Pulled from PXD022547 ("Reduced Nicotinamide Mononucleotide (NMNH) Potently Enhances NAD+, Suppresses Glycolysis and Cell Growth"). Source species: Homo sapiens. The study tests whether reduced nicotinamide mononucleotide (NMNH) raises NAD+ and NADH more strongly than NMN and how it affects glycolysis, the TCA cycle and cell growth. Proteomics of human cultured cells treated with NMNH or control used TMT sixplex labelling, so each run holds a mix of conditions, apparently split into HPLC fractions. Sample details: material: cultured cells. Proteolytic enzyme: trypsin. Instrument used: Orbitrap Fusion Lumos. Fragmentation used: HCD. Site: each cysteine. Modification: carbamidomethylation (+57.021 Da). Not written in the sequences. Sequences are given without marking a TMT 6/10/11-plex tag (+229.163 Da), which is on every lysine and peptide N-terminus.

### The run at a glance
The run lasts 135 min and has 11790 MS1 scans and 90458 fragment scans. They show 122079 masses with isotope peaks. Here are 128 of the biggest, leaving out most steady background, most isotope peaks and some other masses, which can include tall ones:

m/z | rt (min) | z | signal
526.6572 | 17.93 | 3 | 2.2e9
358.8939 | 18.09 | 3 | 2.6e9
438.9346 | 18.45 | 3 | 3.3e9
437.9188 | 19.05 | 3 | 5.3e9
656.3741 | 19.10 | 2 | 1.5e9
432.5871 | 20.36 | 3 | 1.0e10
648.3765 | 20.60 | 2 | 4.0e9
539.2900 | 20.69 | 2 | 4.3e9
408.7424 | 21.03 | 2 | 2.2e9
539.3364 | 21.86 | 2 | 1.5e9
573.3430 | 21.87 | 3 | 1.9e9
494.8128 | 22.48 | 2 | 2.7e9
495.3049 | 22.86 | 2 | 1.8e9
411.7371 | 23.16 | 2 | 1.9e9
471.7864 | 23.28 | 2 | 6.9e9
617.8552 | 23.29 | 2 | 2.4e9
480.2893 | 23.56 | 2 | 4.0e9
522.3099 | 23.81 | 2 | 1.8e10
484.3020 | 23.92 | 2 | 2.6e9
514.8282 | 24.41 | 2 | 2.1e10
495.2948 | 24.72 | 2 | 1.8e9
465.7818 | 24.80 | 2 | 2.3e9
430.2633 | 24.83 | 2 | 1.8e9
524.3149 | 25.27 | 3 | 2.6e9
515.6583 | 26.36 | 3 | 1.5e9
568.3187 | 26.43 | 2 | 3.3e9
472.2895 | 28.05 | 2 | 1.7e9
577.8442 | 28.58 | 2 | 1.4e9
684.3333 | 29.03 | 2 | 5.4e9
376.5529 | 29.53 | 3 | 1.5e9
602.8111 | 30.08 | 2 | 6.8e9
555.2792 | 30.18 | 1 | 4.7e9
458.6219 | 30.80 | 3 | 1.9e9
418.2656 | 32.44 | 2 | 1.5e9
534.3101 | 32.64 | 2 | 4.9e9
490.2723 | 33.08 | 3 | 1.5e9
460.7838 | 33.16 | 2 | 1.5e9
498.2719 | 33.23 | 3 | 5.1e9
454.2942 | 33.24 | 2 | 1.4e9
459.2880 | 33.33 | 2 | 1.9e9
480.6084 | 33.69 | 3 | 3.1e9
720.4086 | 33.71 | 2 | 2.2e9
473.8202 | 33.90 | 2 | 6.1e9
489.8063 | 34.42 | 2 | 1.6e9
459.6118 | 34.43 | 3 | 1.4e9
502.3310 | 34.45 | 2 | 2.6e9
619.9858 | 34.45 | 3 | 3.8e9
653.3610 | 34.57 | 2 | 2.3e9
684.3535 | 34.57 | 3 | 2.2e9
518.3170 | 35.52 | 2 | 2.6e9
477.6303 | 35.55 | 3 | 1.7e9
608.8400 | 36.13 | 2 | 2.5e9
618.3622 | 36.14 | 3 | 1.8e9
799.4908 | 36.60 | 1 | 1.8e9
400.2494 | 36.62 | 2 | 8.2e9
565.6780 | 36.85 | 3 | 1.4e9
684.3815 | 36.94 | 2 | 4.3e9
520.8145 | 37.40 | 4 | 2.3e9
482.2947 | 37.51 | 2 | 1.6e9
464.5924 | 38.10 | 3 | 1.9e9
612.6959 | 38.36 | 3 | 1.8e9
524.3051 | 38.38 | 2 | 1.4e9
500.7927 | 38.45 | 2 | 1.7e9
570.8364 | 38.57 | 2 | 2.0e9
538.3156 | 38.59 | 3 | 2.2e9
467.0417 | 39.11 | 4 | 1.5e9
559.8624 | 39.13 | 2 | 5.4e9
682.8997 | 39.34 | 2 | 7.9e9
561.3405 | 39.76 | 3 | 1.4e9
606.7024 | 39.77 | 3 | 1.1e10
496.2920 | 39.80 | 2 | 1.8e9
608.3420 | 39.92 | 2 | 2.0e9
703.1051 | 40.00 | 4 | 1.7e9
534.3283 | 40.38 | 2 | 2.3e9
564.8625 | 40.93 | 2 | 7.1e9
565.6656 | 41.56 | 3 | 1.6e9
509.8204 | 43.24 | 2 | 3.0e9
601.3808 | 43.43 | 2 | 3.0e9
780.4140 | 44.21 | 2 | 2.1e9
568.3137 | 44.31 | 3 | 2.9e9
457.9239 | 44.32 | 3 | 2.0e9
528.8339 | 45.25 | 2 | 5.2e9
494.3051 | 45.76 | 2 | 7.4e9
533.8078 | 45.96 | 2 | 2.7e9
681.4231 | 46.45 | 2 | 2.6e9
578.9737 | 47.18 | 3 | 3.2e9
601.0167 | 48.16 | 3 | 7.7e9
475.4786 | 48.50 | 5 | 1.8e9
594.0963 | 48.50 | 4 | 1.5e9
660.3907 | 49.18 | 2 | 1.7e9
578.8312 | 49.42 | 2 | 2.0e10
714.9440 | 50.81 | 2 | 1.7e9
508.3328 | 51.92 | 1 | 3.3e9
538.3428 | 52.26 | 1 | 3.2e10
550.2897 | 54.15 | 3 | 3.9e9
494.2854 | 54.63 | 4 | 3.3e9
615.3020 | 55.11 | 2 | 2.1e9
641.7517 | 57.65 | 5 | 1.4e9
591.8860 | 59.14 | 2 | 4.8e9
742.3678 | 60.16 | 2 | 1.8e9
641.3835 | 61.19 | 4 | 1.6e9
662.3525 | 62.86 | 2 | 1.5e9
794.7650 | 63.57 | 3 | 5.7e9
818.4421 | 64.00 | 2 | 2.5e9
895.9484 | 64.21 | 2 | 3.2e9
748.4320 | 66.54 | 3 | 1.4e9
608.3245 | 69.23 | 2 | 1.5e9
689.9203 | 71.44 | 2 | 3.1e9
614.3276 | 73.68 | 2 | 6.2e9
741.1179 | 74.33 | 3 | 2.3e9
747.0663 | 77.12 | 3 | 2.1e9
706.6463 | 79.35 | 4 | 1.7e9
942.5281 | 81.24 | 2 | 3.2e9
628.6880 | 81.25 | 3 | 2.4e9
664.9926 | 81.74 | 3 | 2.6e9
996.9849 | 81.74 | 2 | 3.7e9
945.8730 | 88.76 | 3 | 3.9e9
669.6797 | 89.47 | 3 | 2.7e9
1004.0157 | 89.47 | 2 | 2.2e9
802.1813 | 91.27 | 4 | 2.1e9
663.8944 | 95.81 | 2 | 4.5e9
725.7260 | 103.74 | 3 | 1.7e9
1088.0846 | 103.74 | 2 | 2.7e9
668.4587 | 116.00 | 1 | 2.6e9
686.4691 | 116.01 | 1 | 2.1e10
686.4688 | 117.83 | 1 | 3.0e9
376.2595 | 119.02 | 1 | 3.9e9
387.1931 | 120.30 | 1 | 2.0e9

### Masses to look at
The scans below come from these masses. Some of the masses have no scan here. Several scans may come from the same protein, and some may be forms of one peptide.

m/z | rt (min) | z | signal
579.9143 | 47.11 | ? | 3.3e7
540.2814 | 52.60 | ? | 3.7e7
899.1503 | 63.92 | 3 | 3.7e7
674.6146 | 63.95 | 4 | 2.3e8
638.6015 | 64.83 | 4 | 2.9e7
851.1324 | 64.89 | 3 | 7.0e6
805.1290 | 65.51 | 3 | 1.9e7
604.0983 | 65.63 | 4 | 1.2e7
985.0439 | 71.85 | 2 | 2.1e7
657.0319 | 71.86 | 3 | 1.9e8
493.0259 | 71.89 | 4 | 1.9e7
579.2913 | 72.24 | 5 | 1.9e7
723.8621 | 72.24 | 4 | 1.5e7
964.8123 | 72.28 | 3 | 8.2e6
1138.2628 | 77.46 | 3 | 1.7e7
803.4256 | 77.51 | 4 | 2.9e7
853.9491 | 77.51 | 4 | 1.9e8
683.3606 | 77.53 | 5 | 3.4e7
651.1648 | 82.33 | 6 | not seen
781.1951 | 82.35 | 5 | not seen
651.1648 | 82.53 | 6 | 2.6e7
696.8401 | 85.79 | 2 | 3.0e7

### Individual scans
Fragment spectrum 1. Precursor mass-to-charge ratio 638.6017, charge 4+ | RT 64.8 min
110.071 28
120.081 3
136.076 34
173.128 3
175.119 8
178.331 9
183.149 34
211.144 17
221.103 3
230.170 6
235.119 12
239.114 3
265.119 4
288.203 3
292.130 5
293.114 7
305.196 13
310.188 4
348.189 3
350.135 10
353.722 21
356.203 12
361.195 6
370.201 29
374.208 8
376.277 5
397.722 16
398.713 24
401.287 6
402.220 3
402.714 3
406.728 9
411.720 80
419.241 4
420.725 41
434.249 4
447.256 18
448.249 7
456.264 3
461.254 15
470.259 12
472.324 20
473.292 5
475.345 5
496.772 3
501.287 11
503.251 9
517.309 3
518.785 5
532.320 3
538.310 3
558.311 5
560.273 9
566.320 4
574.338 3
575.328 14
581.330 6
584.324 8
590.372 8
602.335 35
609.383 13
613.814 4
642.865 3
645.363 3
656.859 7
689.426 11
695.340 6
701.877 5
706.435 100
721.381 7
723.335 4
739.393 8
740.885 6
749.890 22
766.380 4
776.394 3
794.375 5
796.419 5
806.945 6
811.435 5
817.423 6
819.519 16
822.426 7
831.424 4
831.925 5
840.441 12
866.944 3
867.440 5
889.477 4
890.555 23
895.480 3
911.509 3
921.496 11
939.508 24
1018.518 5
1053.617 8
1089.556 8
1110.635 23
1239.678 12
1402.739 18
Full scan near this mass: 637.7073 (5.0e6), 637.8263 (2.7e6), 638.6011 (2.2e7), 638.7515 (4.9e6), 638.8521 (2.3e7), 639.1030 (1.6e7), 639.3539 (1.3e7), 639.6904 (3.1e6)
Fragment matches: 110.071 imm. H; 136.076 imm. Y; 175.119 y1+; 183.149 int(PI-CO); 211.144 int(PI); 221.103 int(TH-H2O); 230.170 intact tag; 235.119 int(PH); 239.114 int(TH); 265.119 int(YE-CO); 288.203 y2+; 292.130 int(GYA); 293.114 int(YE); 305.196 y5++; 348.189 int(YAL); 350.135 int(YEG); 353.722 y6++; 361.195 b5-H2O++; 370.201 b5++; 374.208 int(PIY); 401.287 y3+; 402.220 b2+; 411.720 b6-H2O++; 419.241 int(ALPH); 420.725 b6++; 461.254 b7-H2O++; 470.259 b7++; 472.324 y4+; 473.292 a3+; 501.287 b3+; 503.251 int(PIYE); 518.785 b8++; 532.320 int(PHAIL); 560.273 int(PIYEG); 566.320 b9-H2O++; 574.338 a4+; 575.328 b9++; 584.324 b4-H2O+; 602.335 b4+; 609.383 y5+; 656.859 b10++; 701.877 y12++; 706.435 y6+; 721.381 b11++; 723.335 int(PIYEGY); 739.393 b5+; 740.885 b12-H2O++; 749.890 b12++; 806.945 y14++; 819.519 y7+; 822.426 b6-H2O+; 831.424 b13++; 831.925 b13++ 13C; 840.441 b6+; 866.944 b14++; 867.440 b14++ 13C; 890.555 y8+; 911.509 a7+; 921.496 b7-H2O+; 939.508 b7+; 1053.617 y9+; 1110.635 y10+; 1239.678 y11+; 1402.739 y12+
Sequence: DGVTHTVPIYEGYALPHAILR (0.99)
Source protein: Actin, cytoplasmic 2 (ACTG1, P63261) (or a close relative)

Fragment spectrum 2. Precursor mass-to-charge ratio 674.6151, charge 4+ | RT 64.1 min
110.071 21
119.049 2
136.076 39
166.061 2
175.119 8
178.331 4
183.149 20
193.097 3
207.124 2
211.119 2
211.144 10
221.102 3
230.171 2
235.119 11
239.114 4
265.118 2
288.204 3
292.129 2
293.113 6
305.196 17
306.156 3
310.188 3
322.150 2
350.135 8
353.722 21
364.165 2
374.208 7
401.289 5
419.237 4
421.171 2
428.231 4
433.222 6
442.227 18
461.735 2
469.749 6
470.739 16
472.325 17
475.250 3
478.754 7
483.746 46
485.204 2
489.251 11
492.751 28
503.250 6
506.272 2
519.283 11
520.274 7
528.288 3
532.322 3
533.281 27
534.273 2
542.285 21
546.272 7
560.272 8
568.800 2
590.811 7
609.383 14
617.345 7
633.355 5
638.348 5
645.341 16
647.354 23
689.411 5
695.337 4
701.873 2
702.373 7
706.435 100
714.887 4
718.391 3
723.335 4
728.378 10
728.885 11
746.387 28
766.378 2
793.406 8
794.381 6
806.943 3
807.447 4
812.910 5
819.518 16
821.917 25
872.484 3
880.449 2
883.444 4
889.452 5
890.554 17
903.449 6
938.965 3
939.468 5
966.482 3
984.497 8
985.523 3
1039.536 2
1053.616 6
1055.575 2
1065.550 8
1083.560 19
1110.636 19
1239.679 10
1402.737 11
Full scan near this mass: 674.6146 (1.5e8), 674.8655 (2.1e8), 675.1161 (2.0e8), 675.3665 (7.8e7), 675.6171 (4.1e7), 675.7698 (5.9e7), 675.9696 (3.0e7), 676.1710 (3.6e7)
Relative to scan 1, the neutral mass is about 144.05 Da heavier. The peaks in common include scan 1's y7+, y8+, y9+, y10+, y11+, y12+, y12++ and y14++. Moved by the same mass, divided by the ion's charge: scan 1's b2+ to 546.272 (b4+ here), b3+ to 645.341 (b5+ here), b4+ to 746.387 (b6+ here), b5+ to 883.444 (b7+ here), b5++ to 442.227 (b7++ here).
Fragment matches: 110.071 imm. H; 136.076 imm. Y; 175.119 y1+; 183.149 int(PI-CO); 207.124 int(PH-CO); 211.119 int(TH-CO); 211.144 int(PI); 221.102 int(TH-H2O); 230.171 intact tag; 235.119 int(PH); 239.114 int(TH); 265.118 int(YE-CO); 288.204 y2+; 292.129 int(GYA); 293.113 int(YE); 305.196 y5++; 306.156 int(PHA); 350.135 int(YEG); 353.722 y6++; 374.208 int(PIY); 401.289 y3+; 419.237 int(ALPH); 421.171 int(EGYA); 433.222 b7-H2O++; 442.227 b7++; 472.325 y4+; 483.746 b8-H2O++; 489.251 b3+; 492.751 b8++; 503.250 int(PIYE); 532.322 int(PHAIL); 533.281 b9-H2O++; 542.285 b9++; 546.272 b4+; 560.272 int(PIYEG); 590.811 b10++; 609.383 y5+; 617.345 a5+; 638.348 b11-H2O++; 645.341 b5+; 647.354 b11++; 689.411 y6-NH3+; 701.873 y12++; 706.435 y6+; 718.391 a6+; 723.335 int(PIYEGY); 728.378 b6-H2O+; 728.885 b12++; 746.387 b6+; 793.406 b13++; 806.943 y14++; 807.447 y14++ 13C; 812.910 b14-H2O++; 819.518 y7+; 821.917 b14++; 883.444 b7+; 890.554 y8+; 903.449 b15++; 938.965 b16++; 939.468 b16++ 13C; 966.482 b8-H2O+; 984.497 b8+; 1053.616 y9+; 1065.550 b9-H2O+; 1083.560 b9+; 1110.636 y10+; 1239.679 y11+; 1402.737 y12+
Sequence: SGDGVTHTVPIYEGYALPHAILR (0.99)
Source protein: Actin, cytoplasmic 2 (ACTG1, P63261) (or a close relative)

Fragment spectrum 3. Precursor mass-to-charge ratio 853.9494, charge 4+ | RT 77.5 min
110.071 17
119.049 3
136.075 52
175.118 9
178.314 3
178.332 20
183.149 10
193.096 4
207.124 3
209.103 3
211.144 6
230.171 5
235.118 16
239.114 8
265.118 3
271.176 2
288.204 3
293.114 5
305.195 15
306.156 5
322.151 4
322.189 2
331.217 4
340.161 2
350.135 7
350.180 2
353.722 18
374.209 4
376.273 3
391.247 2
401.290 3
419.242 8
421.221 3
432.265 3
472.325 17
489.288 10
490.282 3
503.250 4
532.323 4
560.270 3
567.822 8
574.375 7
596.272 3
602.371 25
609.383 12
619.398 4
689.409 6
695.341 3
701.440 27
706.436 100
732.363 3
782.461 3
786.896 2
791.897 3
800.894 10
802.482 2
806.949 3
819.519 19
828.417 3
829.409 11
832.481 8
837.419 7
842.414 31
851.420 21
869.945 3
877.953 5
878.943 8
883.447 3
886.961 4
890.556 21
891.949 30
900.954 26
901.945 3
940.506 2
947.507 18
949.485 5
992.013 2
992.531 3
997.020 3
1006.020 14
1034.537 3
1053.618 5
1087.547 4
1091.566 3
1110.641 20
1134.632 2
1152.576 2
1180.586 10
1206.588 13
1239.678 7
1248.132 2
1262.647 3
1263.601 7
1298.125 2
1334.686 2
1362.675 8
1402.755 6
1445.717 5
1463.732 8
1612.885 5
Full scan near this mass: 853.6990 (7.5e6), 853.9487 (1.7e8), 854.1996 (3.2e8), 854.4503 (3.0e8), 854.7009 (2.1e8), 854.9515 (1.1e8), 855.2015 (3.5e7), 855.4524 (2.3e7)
Relative to scan 2, the neutral mass is about 717.34 Da heavier. Shared peaks include scan 2's y6++, y7+, y8+, y9+, y10+, y11+, y12+ and y14++. Moved by the same mass, divided by the ion's charge: scan 2's b3+ to 1206.588 (b10+ here), b4+ to 1263.601 (b11+ here), b5+ to 1362.675 (b12+ here), b6+ to 1463.732 (b13+ here), b7++ to 800.894 (b14++ here).
Fragment matches: 110.071 imm. H; 136.075 imm. Y; 175.118 y1+; 183.149 int(PI-CO); 207.124 int(PH-CO); 209.103 int(HA); 211.144 int(PI); 230.171 intact tag; 235.118 int(PH); 239.114 int(TH); 265.118 int(YE-CO); 271.176 y2-NH3+; 288.204 y2+; 293.114 int(YE); 305.195 y5++; 306.156 int(PHA); 322.151 int(THT-H2O); 322.189 int(HAI); 331.217 b1+; 340.161 int(THT); 350.135 int(YEG); 353.722 y6++; 374.209 int(PIY); 401.290 y3+; 419.242 int(ALPH); 432.265 b2+; 472.325 y4+; 489.288 b3+; 503.250 int(PIYE); 532.323 int(PHAIL); 560.270 int(PIYEG); 574.375 a4+; 602.371 b4+; 609.383 y5+; 689.409 y6-NH3+; 701.440 b5+; 706.436 y6+; 791.897 b14-H2O++; 800.894 b14++; 806.949 y14++; 819.519 y7+; 832.481 b6+; 842.414 b15-H2O++; 851.420 b15++; 890.556 y8+; 891.949 b16-H2O++; 900.954 b16++; 947.507 b7+; 949.485 b17++; 997.020 b18-H2O++; 1006.020 b18++; 1034.537 b8+; 1053.618 y9+; 1087.547 b19++; 1091.566 b9+; 1110.641 y10+; 1180.586 b21++; 1206.588 b10+; 1239.678 y11+; 1263.601 b11+; 1334.686 a12+; 1362.675 b12+; 1402.755 y12+; 1445.717 b13-H2O+; 1463.732 b13+; 1612.885 y14+
Sequence: TTGIVMDSGDGVTHTVPIYEGYALPHAILR (0.99)
Source protein: Actin, cytoplasmic 2 (ACTG1, P63261) (or a close relative)

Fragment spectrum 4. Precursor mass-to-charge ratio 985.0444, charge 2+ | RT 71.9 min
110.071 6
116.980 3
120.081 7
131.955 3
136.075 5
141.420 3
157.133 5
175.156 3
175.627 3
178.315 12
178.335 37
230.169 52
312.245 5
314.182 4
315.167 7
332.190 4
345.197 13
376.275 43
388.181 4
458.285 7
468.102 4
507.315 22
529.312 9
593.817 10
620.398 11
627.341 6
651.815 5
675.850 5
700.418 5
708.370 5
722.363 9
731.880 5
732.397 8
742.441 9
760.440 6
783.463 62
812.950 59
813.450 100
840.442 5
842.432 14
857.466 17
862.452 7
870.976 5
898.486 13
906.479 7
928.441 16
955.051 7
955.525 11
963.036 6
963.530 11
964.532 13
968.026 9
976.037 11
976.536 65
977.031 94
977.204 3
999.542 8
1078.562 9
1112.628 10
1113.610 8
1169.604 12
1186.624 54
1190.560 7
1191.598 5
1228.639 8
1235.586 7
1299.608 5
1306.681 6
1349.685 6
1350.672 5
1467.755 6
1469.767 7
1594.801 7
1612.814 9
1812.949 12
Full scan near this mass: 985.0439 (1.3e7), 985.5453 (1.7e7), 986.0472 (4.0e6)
Fragment matches: 136.075 imm. Y; 230.169 intact tag; 345.197 b1+; 376.275 y1+; 458.285 b2+; 507.315 y2+; 529.312 b3+; 593.817 b9++; 620.398 y3+; 742.441 b5+; 783.463 y4+; 812.950 y12++; 813.450 y12++ 13C; 840.442 b6-NH3+; 857.466 b6+; 898.486 y5+; 976.037 precursor-H2O++; 976.536 precursor-NH3++; 977.031 precursor-NH3++ 13C; 999.542 y6+; 1112.628 y7+; 1169.604 b9-NH3+; 1186.624 b9+; 1349.685 b10+
Sequence: DLAGRDLTDYLMK (0.99)
Source protein: Actin, cytoplasmic 2 (ACTG1, P63261) (or a close relative)

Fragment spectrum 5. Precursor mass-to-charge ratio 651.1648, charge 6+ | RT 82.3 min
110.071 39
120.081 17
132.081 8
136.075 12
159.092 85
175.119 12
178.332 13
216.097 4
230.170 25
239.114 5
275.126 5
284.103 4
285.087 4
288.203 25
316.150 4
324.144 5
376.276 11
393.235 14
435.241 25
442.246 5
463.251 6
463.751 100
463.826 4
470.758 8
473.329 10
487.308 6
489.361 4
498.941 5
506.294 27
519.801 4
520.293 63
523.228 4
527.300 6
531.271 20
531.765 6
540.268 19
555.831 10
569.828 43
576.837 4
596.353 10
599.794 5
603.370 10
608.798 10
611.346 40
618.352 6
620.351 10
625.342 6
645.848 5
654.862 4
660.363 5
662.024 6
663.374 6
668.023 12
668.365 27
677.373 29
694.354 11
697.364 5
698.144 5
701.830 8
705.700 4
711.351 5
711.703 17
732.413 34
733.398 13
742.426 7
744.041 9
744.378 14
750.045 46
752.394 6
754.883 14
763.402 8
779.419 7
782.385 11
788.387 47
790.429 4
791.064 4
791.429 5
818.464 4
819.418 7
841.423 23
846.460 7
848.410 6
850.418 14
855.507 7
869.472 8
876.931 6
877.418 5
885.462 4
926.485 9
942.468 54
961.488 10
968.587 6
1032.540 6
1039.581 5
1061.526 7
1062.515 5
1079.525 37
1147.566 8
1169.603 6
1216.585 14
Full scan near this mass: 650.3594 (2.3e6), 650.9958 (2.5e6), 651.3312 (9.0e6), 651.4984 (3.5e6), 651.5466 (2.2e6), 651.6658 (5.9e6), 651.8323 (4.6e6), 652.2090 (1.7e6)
Fragment matches: 110.071 imm. H; 120.081 imm. F; 136.075 imm. Y; 159.092 imm. W; 175.119 y1+; 216.097 int(TN); 230.170 intact tag; 239.114 int(HT); 275.126 int(HH); 288.203 y2+; 324.144 int(WH); 393.235 b1+; 435.241 b5++; 463.751 b6++; 487.308 int(EK); 520.293 b7++; 540.268 y8++; 569.828 b8++; 599.794 y9-H2O++; 603.370 b3+; 608.798 y9++; 611.346 b9-H2O++; 618.352 int(MEK); 620.351 b9++; 668.023 y13+++; 668.365 b10-H2O++; 677.373 b10++; 694.354 y5+; 711.703 y14+++; 732.413 b4+; 750.045 y15+++; 788.387 y16+++; 819.418 b12-NH3++; 841.423 y6+; 850.418 y17+++; 869.472 b5+; 876.931 b13-NH3++; 942.468 y7+; 1039.581 b7+; 1061.526 y8-H2O+; 1079.525 y8+; 1216.585 y9+
Sequence: YPIEHGIVTNWDDMEKIWHHTFYNELR (0.99)
Source protein: Actin, cytoplasmic 2 (ACTG1, P63261) (or a close relative)

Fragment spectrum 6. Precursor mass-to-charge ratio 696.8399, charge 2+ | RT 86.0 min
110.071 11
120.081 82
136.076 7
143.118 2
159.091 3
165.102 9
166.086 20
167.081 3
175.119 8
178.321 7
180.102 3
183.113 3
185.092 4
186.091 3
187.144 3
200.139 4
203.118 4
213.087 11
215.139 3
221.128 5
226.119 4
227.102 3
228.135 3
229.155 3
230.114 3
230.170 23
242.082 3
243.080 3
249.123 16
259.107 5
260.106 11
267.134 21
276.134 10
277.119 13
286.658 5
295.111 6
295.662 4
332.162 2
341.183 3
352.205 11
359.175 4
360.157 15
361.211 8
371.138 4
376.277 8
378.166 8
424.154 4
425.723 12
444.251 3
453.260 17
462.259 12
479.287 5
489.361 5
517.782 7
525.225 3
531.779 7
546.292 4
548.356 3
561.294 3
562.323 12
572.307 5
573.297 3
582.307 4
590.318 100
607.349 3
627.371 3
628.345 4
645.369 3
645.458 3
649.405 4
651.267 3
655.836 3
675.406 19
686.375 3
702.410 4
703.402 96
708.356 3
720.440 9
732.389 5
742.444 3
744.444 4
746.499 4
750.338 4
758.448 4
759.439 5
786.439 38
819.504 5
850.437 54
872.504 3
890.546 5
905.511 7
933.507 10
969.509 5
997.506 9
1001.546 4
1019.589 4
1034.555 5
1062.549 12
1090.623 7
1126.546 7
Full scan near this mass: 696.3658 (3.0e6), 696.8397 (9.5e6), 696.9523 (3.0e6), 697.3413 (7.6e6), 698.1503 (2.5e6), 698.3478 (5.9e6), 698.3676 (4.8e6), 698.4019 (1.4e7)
Fragment matches: 120.081 imm. F; 166.086 y1+; 230.114 int(TQ); 230.170 intact tag; 249.123 y2-H2O+; 259.107 int(FE-H2O); 267.134 y2+; 277.119 int(FE); 295.111 int(M(ox)F); 361.211 b1+; 378.166 y3-H2O+; 424.154 int(M(ox)FE); 444.251 b2-H2O+; 462.259 b2+; 562.323 a3+; 572.307 b3-H2O+; 590.318 b3+; 675.406 a4+; 686.375 b4-NH3+; 703.402 b4+; 786.439 b5-CH4SO+; 850.437 b5+; 933.507 b6-CH4SO+; 969.509 a6+; 997.506 b6+; 1062.549 b7-CH4SO+; 1126.546 b7+
Sequence: MTQIM(ox)FETF (0.99)
Source protein: Actin, cytoplasmic 2 (ACTG1, P63261) (or a close relative)

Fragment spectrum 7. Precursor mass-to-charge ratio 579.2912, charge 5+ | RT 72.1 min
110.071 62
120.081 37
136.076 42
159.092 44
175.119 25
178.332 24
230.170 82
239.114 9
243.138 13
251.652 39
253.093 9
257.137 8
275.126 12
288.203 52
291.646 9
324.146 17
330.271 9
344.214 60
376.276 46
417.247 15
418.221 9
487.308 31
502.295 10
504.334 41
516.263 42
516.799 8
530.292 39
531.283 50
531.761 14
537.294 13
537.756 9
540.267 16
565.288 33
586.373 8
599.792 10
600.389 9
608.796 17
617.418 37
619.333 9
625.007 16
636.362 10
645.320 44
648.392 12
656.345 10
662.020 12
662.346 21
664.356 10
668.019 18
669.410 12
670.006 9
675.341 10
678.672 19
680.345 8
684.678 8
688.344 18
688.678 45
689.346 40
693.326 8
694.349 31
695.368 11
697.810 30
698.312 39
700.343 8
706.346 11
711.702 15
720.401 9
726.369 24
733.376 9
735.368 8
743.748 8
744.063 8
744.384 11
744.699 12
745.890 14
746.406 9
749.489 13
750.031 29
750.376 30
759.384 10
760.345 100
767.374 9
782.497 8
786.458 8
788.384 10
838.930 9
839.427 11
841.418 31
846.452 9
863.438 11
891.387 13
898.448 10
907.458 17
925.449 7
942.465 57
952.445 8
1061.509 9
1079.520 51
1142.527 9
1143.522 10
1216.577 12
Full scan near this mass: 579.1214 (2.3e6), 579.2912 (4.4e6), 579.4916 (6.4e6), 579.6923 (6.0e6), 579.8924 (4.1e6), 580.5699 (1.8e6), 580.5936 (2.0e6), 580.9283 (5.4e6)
Relative to scan 5, this peptide measures about 1009.53 Da lighter. Recurring here: that scan's y7+, y8+, y8++, y9+, y9++, y13+++, y14+++ and y16+++.
Fragment matches: 110.071 imm. H; 120.081 imm. F; 136.076 imm. Y; 159.092 imm. W; 175.119 y1+; 230.170 intact tag; 239.114 int(HT); 275.126 int(HH); 288.203 y2+; 324.146 int(WH); 344.214 b1+; 417.247 y3+; 487.308 int(EK); 502.295 a2+; 530.292 b2+; 531.283 y4+; 540.267 y8++; 599.792 y9-H2O++; 600.389 int(EKI); 608.796 y9++; 625.007 y12+++; 645.320 b3+; 668.019 y13+++; 680.345 b7-H2O++; 684.678 b12+++; 689.346 b7++; 693.326 y10-NH3++; 694.349 y5+; 711.702 y14+++; 733.376 int(DMEK); 745.890 b8++; 760.345 b4+; 788.384 y16+++; 838.930 b9++; 839.427 b9++ 13C; 841.418 y6+; 891.387 b5+; 898.448 b10-H2O++; 907.458 b10++; 925.449 y7-NH3+; 942.465 y7+; 1061.509 y8-H2O+; 1079.520 y8+; 1216.577 y9+
Sequence: NWDDMEKIWHHTFYNELR (0.99)
Source protein: Actin, cytoplasmic 2 (ACTG1, P63261) (or a close relative)

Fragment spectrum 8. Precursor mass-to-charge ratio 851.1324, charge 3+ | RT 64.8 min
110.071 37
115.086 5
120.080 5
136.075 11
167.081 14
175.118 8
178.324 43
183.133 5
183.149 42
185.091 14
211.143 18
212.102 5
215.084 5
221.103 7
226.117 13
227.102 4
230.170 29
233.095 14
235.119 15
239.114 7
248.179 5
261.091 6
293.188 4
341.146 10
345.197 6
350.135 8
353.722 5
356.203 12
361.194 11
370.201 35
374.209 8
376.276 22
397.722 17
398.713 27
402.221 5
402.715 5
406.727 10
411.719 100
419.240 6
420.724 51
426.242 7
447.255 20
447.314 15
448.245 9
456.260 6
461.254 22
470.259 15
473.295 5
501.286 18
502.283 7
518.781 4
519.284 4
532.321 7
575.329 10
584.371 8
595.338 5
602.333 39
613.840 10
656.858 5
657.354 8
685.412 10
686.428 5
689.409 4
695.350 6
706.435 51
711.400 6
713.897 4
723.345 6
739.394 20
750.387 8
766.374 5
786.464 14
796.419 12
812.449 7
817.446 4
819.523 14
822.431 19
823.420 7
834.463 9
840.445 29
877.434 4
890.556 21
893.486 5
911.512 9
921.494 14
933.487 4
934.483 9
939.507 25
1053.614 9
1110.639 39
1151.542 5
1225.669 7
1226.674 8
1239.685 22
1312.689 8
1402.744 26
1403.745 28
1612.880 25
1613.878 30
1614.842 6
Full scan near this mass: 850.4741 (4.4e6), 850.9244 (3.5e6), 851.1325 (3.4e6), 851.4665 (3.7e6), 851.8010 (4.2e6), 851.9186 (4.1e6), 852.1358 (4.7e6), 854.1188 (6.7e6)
Same neutral mass as scan 1, at another charge and at about the same time. Recurring here: scan 1's y6+, y6++, y7+, y8+, y9+, y10+, y11+ and y12+.
Fragment matches: 110.071 imm. H; 136.075 imm. Y; 175.118 y1+; 183.149 int(PI-CO); 211.143 int(PI); 221.103 int(TH-H2O); 230.170 intact tag; 235.119 int(PH); 239.114 int(TH); 345.197 b1+; 350.135 int(YEG); 353.722 y6++; 361.194 b5-H2O++; 370.201 b5++; 374.209 int(PIY); 402.221 b2+; 411.719 b6-H2O++; 419.240 int(ALPH); 420.724 b6++; 461.254 b7-H2O++; 470.259 b7++; 473.295 a3+; 501.286 b3+; 518.781 b8++; 519.284 b8++ 13C; 532.321 int(PHAIL); 575.329 b9++; 602.333 b4+; 656.858 b10++; 689.409 y6-NH3+; 706.435 y6+; 711.400 a5+; 739.394 b5+; 812.449 a6+; 819.523 y7+; 822.431 b6-H2O+; 840.445 b6+; 890.556 y8+; 911.512 a7+; 921.494 b7-H2O+; 939.507 b7+; 1053.614 y9+; 1110.639 y10+; 1239.685 y11+; 1402.744 y12+; 1403.745 y12+ 13C; 1612.880 y14+; 1613.878 y14+ 13C
Sequence: DGVTHTVPIYEGYALPHAILR (0.99)
Source protein: Actin, cytoplasmic 2 (ACTG1, P63261) (or a close relative)

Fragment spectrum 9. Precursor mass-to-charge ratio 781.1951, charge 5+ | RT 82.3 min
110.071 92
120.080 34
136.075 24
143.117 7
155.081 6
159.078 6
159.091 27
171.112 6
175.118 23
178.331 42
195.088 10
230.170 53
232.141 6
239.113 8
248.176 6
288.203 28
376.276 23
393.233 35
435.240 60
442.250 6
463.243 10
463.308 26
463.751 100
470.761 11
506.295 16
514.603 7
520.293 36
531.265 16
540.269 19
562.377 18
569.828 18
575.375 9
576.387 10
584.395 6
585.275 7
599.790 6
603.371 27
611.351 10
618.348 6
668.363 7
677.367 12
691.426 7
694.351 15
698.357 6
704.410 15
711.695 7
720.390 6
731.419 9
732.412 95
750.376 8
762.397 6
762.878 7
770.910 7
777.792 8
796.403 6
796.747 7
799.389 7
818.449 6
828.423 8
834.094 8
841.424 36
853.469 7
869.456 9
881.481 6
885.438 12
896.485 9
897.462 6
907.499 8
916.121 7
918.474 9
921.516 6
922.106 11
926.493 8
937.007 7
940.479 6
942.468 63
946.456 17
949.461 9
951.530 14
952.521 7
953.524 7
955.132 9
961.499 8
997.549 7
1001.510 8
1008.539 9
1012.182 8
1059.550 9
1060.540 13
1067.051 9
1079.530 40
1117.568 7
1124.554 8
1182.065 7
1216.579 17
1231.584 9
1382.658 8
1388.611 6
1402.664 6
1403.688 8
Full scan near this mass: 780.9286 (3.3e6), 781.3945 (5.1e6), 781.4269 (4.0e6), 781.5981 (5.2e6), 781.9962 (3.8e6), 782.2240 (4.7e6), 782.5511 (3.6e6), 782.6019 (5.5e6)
Same neutral mass as scan 5, in a different charge state and at about the same time. Shared peaks include scan 5's y2+, y5+, y6+, y7+, y8+, y8++, y9+ and y14+++.
Fragment matches: 110.071 imm. H; 120.080 imm. F; 136.075 imm. Y; 143.117 int(GI-CO); 159.091 imm. W; 171.112 int(GI); 175.118 y1+; 195.088 int(HG); 230.170 intact tag; 239.113 int(HT); 288.203 y2+; 393.233 b1+; 435.240 b5++; 463.751 b6++; 520.293 b7++; 531.265 y8-H2O++; 540.269 y8++; 569.828 b8++; 575.375 a3+; 599.790 y9-H2O++; 603.371 b3+; 611.351 b9-H2O++; 618.348 int(MEK); 668.363 b10-H2O++; 677.367 b10++; 694.351 y5+; 711.695 y14+++; 732.412 b4+; 777.792 precursor-NH3^5; 796.403 b16+++; 834.094 b17+++; 841.424 y6+; 885.438 b13++; 922.106 y19+++; 926.493 b6+; 937.007 y12++; 942.468 y7+; 955.132 y20+++; 1067.051 y14++; 1079.530 y8+; 1124.554 y15++; 1182.065 y16++; 1216.579 y9+; 1382.658 y19++; 1402.664 y10+; 1403.688 b19-NH3++
Sequence: YPIEHGIVTNWDDMEKIWHHTFYNELR (0.99)
Source protein: Actin, cytoplasmic 2 (ACTG1, P63261) (or a close relative)

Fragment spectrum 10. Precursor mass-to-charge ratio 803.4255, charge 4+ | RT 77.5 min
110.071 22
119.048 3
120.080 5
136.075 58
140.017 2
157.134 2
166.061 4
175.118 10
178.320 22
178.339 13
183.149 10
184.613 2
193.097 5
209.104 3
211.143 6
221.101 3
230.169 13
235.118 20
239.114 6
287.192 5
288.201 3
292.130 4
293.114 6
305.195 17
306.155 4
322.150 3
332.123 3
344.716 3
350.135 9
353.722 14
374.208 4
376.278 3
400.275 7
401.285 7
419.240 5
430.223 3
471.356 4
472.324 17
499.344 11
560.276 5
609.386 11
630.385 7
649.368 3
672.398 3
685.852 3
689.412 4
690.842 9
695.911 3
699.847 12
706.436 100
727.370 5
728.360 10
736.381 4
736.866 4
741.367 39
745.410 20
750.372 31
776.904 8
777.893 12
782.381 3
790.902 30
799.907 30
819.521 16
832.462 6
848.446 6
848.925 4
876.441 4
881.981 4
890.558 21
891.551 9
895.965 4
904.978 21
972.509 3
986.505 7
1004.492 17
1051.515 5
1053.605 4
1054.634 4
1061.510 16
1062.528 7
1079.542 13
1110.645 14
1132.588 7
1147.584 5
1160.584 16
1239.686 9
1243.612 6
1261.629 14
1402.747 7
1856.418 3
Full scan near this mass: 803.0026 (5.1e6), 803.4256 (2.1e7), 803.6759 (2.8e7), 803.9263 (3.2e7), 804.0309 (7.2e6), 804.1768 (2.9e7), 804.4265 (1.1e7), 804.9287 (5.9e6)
Relative to scan 3, the neutral mass is about 202.10 Da lighter. The two peak together, so the shorter may have broken off the longer in the ion source. Recurring here: that scan's y5++, y6+, y6++, y7+, y8+, y10+, y11+ and y12+. Shifted by that mass: that scan's b3+ to 287.192 (b1+ here), b4+ to 400.275 (b2+ here), b5+ to 499.344 (b3+ here), b6+ to 630.385 (b4+ here), b7+ to 745.410 (b5+ here).
Fragment matches: 110.071 imm. H; 136.075 imm. Y; 175.118 y1+; 183.149 int(PI-CO); 209.104 int(HA); 211.143 int(PI); 221.101 int(TH-H2O); 230.169 intact tag; 235.118 int(PH); 239.114 int(TH); 287.192 b1+; 288.201 y2+; 292.130 int(GYA); 293.114 int(YE); 305.195 y5++; 306.155 int(PHA); 332.123 int(YEG-H2O); 350.135 int(YEG); 353.722 y6++; 374.208 int(PIY); 400.275 b2+; 401.285 y3+; 419.240 int(ALPH); 472.324 y4+; 499.344 b3+; 560.276 int(PIYEG); 609.386 y5+; 630.385 b4+; 689.412 y6-NH3+; 690.842 b12-H2O++; 699.847 b12++; 706.436 y6+; 741.367 b13-H2O++; 745.410 b5+; 750.372 b13++; 790.902 b14-H2O++; 799.907 b14++; 819.521 y7+; 890.558 y8+; 895.965 b16-H2O++; 904.978 b16++; 986.505 b17++; 1004.492 b8+; 1061.510 b9+; 1079.542 b19++; 1110.645 y10+; 1132.588 a10+; 1160.584 b10+; 1239.686 y11+; 1243.612 b11-H2O+; 1261.629 b11+; 1402.747 y12+
Sequence: GIVMDSGDGVTHTVPIYEGYALPHAILR (0.99)
Source protein: Actin, cytoplasmic 2 (ACTG1, P63261) (or a close relative)

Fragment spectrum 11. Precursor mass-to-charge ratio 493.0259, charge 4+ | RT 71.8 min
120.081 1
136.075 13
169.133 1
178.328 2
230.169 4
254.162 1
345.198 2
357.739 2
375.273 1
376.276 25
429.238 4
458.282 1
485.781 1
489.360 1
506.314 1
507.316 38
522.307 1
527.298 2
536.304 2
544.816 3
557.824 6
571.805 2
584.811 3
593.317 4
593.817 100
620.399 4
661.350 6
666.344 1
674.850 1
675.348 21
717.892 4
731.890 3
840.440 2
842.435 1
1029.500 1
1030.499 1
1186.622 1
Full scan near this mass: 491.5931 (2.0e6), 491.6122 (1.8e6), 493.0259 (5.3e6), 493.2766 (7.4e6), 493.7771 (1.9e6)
Same neutral mass as scan 4, at another charge and at about the same time. The peaks in common include that scan's b1+, b2+, b9+, b9++, y1+, y2+ and y3+.
Fragment matches: 136.075 imm. Y; 230.169 intact tag; 254.162 y2++; 345.198 b1+; 376.276 y1+; 429.238 b6++; 458.282 b2+; 485.781 b7++; 507.316 y2+; 527.298 b8-H2O++; 536.304 b8++; 584.811 b9-H2O++; 593.817 b9++; 620.399 y3+; 666.344 b10-H2O++; 675.348 b10++; 731.890 b11++; 840.440 b6-NH3+; 1186.622 b9+
Sequence: DLAGRDLTDYLMK (0.99)
Source protein: Actin, cytoplasmic 2 (ACTG1, P63261) (or a close relative)

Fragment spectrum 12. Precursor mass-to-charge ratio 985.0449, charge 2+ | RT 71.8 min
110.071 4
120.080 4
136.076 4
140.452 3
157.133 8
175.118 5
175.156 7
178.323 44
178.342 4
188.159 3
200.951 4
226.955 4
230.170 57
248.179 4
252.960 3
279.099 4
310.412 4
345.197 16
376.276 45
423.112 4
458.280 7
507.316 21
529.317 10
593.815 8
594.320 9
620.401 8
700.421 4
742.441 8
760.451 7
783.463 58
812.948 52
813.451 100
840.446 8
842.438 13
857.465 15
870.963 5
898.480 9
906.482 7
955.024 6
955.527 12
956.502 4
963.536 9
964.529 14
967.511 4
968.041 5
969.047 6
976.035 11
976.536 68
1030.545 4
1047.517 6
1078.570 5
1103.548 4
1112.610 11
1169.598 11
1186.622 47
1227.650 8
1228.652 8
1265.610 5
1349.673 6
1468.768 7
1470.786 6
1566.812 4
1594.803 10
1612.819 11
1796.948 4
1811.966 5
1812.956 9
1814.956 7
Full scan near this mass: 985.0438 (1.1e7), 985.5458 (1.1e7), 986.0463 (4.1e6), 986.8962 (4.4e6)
The same neutral mass as scan 11, in a different charge state and at about the same time. Recurring here: scan 11's b1+, b2+, b9+, b9++, y1+, y2+ and y3+.
Fragment matches: 136.076 imm. Y; 230.170 intact tag; 279.099 int(DY); 345.197 b1+; 376.276 y1+; 458.280 b2+; 507.316 y2+; 529.317 b3+; 593.815 b9++; 594.320 b9++ 13C; 620.401 y3+; 742.441 b5+; 783.463 y4+; 812.948 y12++; 813.451 y12++ 13C; 840.446 b6-NH3+; 857.465 b6+; 898.480 y5+; 976.035 precursor-H2O++; 976.536 precursor-NH3++; 1112.610 y7+; 1169.598 b9-NH3+; 1186.622 b9+; 1227.650 y8+; 1228.652 y8+ 13C; 1349.673 b10+
Sequence: DLAGRDLTDYLMK (0.99)
Source protein: Actin, cytoplasmic 2 (ACTG1, P63261) (or a close relative)

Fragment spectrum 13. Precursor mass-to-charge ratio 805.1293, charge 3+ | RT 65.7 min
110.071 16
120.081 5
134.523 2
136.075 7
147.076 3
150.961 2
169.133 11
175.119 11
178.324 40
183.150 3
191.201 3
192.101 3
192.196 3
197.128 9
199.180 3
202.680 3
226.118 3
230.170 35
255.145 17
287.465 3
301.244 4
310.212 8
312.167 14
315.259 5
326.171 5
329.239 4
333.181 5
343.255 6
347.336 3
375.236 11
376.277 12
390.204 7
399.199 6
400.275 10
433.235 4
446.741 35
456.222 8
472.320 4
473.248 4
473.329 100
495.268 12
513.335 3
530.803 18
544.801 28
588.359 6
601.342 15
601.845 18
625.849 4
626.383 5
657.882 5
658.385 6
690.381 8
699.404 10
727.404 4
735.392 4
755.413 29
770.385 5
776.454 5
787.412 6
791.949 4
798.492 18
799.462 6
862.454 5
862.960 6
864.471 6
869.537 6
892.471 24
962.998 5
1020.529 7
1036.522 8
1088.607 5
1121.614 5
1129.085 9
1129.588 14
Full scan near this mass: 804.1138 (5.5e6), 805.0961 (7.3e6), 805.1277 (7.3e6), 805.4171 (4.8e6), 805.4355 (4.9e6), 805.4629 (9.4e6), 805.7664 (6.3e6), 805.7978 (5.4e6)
Fragment matches: 110.071 imm. H; 169.133 int(PV-CO); 197.128 int(PV); 230.170 intact tag; 301.244 a1+; 310.212 int(PVL); 326.171 int(PLN(deam)); 329.239 b1+; 376.277 y1+; 400.275 b2+; 446.741 b6++; 473.329 y2+; 495.268 b7++; 544.801 b8++; 588.359 y3+; 601.342 b9++; 601.845 b9++ 13C; 626.383 b4+; 657.882 b10++; 658.385 b10++ 13C; 699.404 b11-H2O++; 755.413 b5+; 798.492 y5+; 799.462 precursor-NH3+++; 869.537 y6+; 892.471 b6+; 1088.607 b8+
Sequence: VAPEEHPVLLTEAPLN(deam)PK (0.99)
Source protein: Actin, cytoplasmic 2 (ACTG1, P63261) (or a close relative)

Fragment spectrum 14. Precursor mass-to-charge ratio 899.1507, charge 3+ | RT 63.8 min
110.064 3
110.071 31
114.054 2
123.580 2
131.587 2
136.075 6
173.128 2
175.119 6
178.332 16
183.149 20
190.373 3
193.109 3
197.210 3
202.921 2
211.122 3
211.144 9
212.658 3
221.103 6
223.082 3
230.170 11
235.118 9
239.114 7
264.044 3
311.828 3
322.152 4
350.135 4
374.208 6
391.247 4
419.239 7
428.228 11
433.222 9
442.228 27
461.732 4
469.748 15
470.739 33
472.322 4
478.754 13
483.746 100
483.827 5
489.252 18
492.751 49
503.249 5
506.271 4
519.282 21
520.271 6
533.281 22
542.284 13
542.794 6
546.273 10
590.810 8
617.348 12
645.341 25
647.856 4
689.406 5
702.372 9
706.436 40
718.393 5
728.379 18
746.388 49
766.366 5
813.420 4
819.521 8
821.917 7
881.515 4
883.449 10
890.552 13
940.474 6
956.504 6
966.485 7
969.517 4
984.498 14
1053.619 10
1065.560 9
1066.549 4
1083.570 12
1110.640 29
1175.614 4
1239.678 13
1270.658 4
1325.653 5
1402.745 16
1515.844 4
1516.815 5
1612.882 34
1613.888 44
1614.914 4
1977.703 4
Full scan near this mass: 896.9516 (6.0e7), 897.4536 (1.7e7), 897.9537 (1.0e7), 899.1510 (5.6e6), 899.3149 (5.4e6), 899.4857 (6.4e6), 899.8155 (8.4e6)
The same neutral mass as scan 2, at another charge and at about the same time. The peaks in common include that scan's y4+, y6+, y7+, y8+, y9+, y10+, y11+ and y12+.
Fragment matches: 110.071 imm. H; 136.075 imm. Y; 175.119 y1+; 183.149 int(PI-CO); 211.144 int(PI); 221.103 int(TH-H2O); 230.170 intact tag; 235.118 int(PH); 239.114 int(TH); 350.135 int(YEG); 374.208 int(PIY); 419.239 int(ALPH); 433.222 b7-H2O++; 442.228 b7++; 472.322 y4+; 483.746 b8-H2O++; 489.252 b3+; 492.751 b8++; 503.249 int(PIYE); 533.281 b9-H2O++; 542.284 b9++; 546.273 b4+; 590.810 b10++; 617.348 a5+; 645.341 b5+; 689.406 y6-NH3+; 706.436 y6+; 718.393 a6+; 728.379 b6-H2O+; 746.388 b6+; 819.521 y7+; 821.917 b14++; 883.449 b7+; 890.552 y8+; 956.504 a8+; 966.485 b8-H2O+; 984.498 b8+; 1053.619 y9+; 1065.560 b9-H2O+; 1083.570 b9+; 1110.640 y10+; 1239.678 y11+; 1402.745 y12+; 1515.844 y13+; 1612.882 y14+; 1613.888 y14+ 13C
Sequence: SGDGVTHTVPIYEGYALPHAILR (0.99)
Source protein: Actin, cytoplasmic 2 (ACTG1, P63261) (or a close relative)

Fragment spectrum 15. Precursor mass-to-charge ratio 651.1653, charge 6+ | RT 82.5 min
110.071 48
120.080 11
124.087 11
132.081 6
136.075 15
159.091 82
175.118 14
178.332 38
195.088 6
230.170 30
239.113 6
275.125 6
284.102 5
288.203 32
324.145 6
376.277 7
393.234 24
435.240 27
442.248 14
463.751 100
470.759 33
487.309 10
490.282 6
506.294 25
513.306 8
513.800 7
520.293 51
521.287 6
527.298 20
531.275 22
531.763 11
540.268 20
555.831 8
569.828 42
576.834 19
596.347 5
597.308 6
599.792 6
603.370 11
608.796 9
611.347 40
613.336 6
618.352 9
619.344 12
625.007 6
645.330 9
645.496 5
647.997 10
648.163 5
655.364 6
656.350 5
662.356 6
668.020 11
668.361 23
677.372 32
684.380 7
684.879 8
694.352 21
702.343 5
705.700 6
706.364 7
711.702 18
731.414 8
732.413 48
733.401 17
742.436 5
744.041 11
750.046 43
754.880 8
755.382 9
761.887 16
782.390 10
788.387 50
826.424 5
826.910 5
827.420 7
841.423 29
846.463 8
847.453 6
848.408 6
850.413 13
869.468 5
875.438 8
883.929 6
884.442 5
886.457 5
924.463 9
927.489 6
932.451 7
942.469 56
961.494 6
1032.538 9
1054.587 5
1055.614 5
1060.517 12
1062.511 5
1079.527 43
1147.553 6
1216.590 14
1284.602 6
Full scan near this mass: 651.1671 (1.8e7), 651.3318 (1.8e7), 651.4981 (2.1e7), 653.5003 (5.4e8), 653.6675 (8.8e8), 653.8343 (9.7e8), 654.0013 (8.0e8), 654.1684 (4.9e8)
Same precursor as scan 5 and at about the same time. Recurring here: that scan's y8++, y9+, y9++, y13+++, y14+++, y15+++, y16+++ and y17+++.
Fragment matches: 110.071 imm. H; 120.080 imm. F; 136.075 imm. Y; 159.091 imm. W; 175.118 y1+; 195.088 int(HG); 230.170 intact tag; 239.113 int(HT); 275.125 int(HH); 288.203 y2+; 324.145 int(WH); 393.234 b1+; 435.240 b5++; 463.751 b6++; 487.309 int(EK); 490.282 b2+; 520.293 b7++; 540.268 y8++; 569.828 b8++; 599.792 y9-H2O++; 603.370 b3+; 608.796 y9++; 611.347 b9-H2O++; 618.352 int(MEK); 625.007 y12+++; 648.163 precursor-H2O^6; 668.020 y13+++; 668.361 b10-H2O++; 677.372 b10++; 694.352 y5+; 711.702 y14+++; 732.413 b4+; 750.046 y15+++; 788.387 y16+++; 841.423 y6+; 850.413 y17+++; 869.468 b5+; 924.463 y7-H2O+; 942.469 y7+; 1079.527 y8+; 1216.590 y9+
Sequence: YPIEHGIVTNWDDMEKIWHHTFYNELR (0.99)
Source protein: Actin, cytoplasmic 2 (ACTG1, P63261) (or a close relative)

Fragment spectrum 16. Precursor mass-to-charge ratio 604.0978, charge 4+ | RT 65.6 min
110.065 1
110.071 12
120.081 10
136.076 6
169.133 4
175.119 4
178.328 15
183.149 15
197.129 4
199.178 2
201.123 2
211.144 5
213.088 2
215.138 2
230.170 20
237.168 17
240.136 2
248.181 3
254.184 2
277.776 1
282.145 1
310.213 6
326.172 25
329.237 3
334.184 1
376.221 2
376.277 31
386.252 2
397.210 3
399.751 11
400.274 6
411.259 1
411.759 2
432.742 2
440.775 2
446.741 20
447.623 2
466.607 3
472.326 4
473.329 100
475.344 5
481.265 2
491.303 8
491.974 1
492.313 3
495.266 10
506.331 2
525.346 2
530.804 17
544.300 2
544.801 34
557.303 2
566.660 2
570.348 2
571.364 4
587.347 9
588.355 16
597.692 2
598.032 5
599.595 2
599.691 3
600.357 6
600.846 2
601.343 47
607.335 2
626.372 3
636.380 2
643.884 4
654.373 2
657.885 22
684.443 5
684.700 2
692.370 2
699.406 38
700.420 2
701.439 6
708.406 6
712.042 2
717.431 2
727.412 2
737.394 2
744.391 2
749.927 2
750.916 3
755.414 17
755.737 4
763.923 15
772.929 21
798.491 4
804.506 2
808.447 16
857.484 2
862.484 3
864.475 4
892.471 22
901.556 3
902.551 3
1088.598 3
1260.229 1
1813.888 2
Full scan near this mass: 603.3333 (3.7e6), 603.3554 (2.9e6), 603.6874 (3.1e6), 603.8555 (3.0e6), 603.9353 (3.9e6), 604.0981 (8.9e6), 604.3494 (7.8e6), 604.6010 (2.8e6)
Same neutral mass as scan 13, at another charge and at about the same time. The peaks in common include that scan's b8+, b8++, b9++, b10++, y1+, y2+, y3+ and y5+.
Fragment matches: 110.071 imm. H; 169.133 int(PV-CO); 183.149 int(PL-CO); 197.129 int(PV); 211.144 int(PL); 213.088 int(N(deam)P); 215.138 int(LT); 230.170 intact tag; 237.168 y2++; 310.213 int(PVL); 326.172 int(PLN(deam)); 329.237 b1+; 376.277 y1+; 397.210 int(APLN(deam)); 399.751 y5++; 400.274 b2+; 446.741 b6++; 473.329 y2+; 495.266 b7++; 544.801 b8++; 570.348 y3-H2O+; 588.355 y3+; 599.595 precursor-H2O++++; 601.343 b9++; 626.372 b4+; 657.885 b10++; 699.406 b11-H2O++; 701.439 y4+; 708.406 b11++; 755.414 b5+; 763.923 b12-H2O++; 772.929 b12++; 798.491 y5+; 808.447 b13++; 864.475 a6+; 892.471 b6+; 1088.598 b8+
Sequence: VAPEEHPVLLTEAPLN(deam)PK (0.99)
Source protein: Actin, cytoplasmic 2 (ACTG1, P63261) (or a close relative)

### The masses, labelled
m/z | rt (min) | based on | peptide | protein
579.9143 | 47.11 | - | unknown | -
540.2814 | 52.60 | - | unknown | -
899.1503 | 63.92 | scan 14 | SGDGVTHTVPIYEGYALPHAILR | ACTG1 (or a close relative)
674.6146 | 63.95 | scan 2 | SGDGVTHTVPIYEGYALPHAILR | ACTG1 (or a close relative)
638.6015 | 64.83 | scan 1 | DGVTHTVPIYEGYALPHAILR | ACTG1 (or a close relative)
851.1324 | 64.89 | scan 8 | DGVTHTVPIYEGYALPHAILR | ACTG1 (or a close relative)
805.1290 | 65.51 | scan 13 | VAPEEHPVLLTEAPLN(deam)PK | ACTG1 (or a close relative)
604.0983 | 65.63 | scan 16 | VAPEEHPVLLTEAPLN(deam)PK | ACTG1 (or a close relative)
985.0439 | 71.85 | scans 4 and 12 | DLAGRDLTDYLMK | ACTG1 (or a close relative)
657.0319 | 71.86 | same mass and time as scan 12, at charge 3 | DLAGRDLTDYLMK | ACTG1 (or a close relative)
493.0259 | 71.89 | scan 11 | DLAGRDLTDYLMK | ACTG1 (or a close relative)
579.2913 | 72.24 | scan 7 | NWDDMEKIWHHTFYNELR | ACTG1 (or a close relative)
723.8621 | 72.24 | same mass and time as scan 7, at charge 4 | NWDDMEKIWHHTFYNELR | ACTG1 (or a close relative)
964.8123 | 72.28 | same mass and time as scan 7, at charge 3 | NWDDMEKIWHHTFYNELR | ACTG1 (or a close relative)
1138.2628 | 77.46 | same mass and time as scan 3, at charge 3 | TTGIVMDSGDGVTHTVPIYEGYALPHAILR | ACTG1 (or a close relative)
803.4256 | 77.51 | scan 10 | GIVMDSGDGVTHTVPIYEGYALPHAILR | ACTG1 (or a close relative)
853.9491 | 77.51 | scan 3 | TTGIVMDSGDGVTHTVPIYEGYALPHAILR | ACTG1 (or a close relative)
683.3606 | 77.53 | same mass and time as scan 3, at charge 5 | TTGIVMDSGDGVTHTVPIYEGYALPHAILR | ACTG1 (or a close relative)
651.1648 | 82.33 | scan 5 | YPIEHGIVTNWDDMEKIWHHTFYNELR | ACTG1 (or a close relative)
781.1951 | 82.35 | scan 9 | YPIEHGIVTNWDDMEKIWHHTFYNELR | ACTG1 (or a close relative)
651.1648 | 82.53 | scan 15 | YPIEHGIVTNWDDMEKIWHHTFYNELR | ACTG1 (or a close relative)
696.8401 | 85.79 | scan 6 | MTQIM(ox)FETF | ACTG1 (or a close relative)

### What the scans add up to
- Scans 1, 2, 3, 4, 5, 6, 7, 8, 9, 10, 11, 12, 13, 14, 15 and 16: 9 peptides of Actin, cytoplasmic 2 (ACTG1, P63261). These scans cover residues 69-113, 119-127, 148-177 and 179-191 of its 375 residues. Each could also come from a close relative.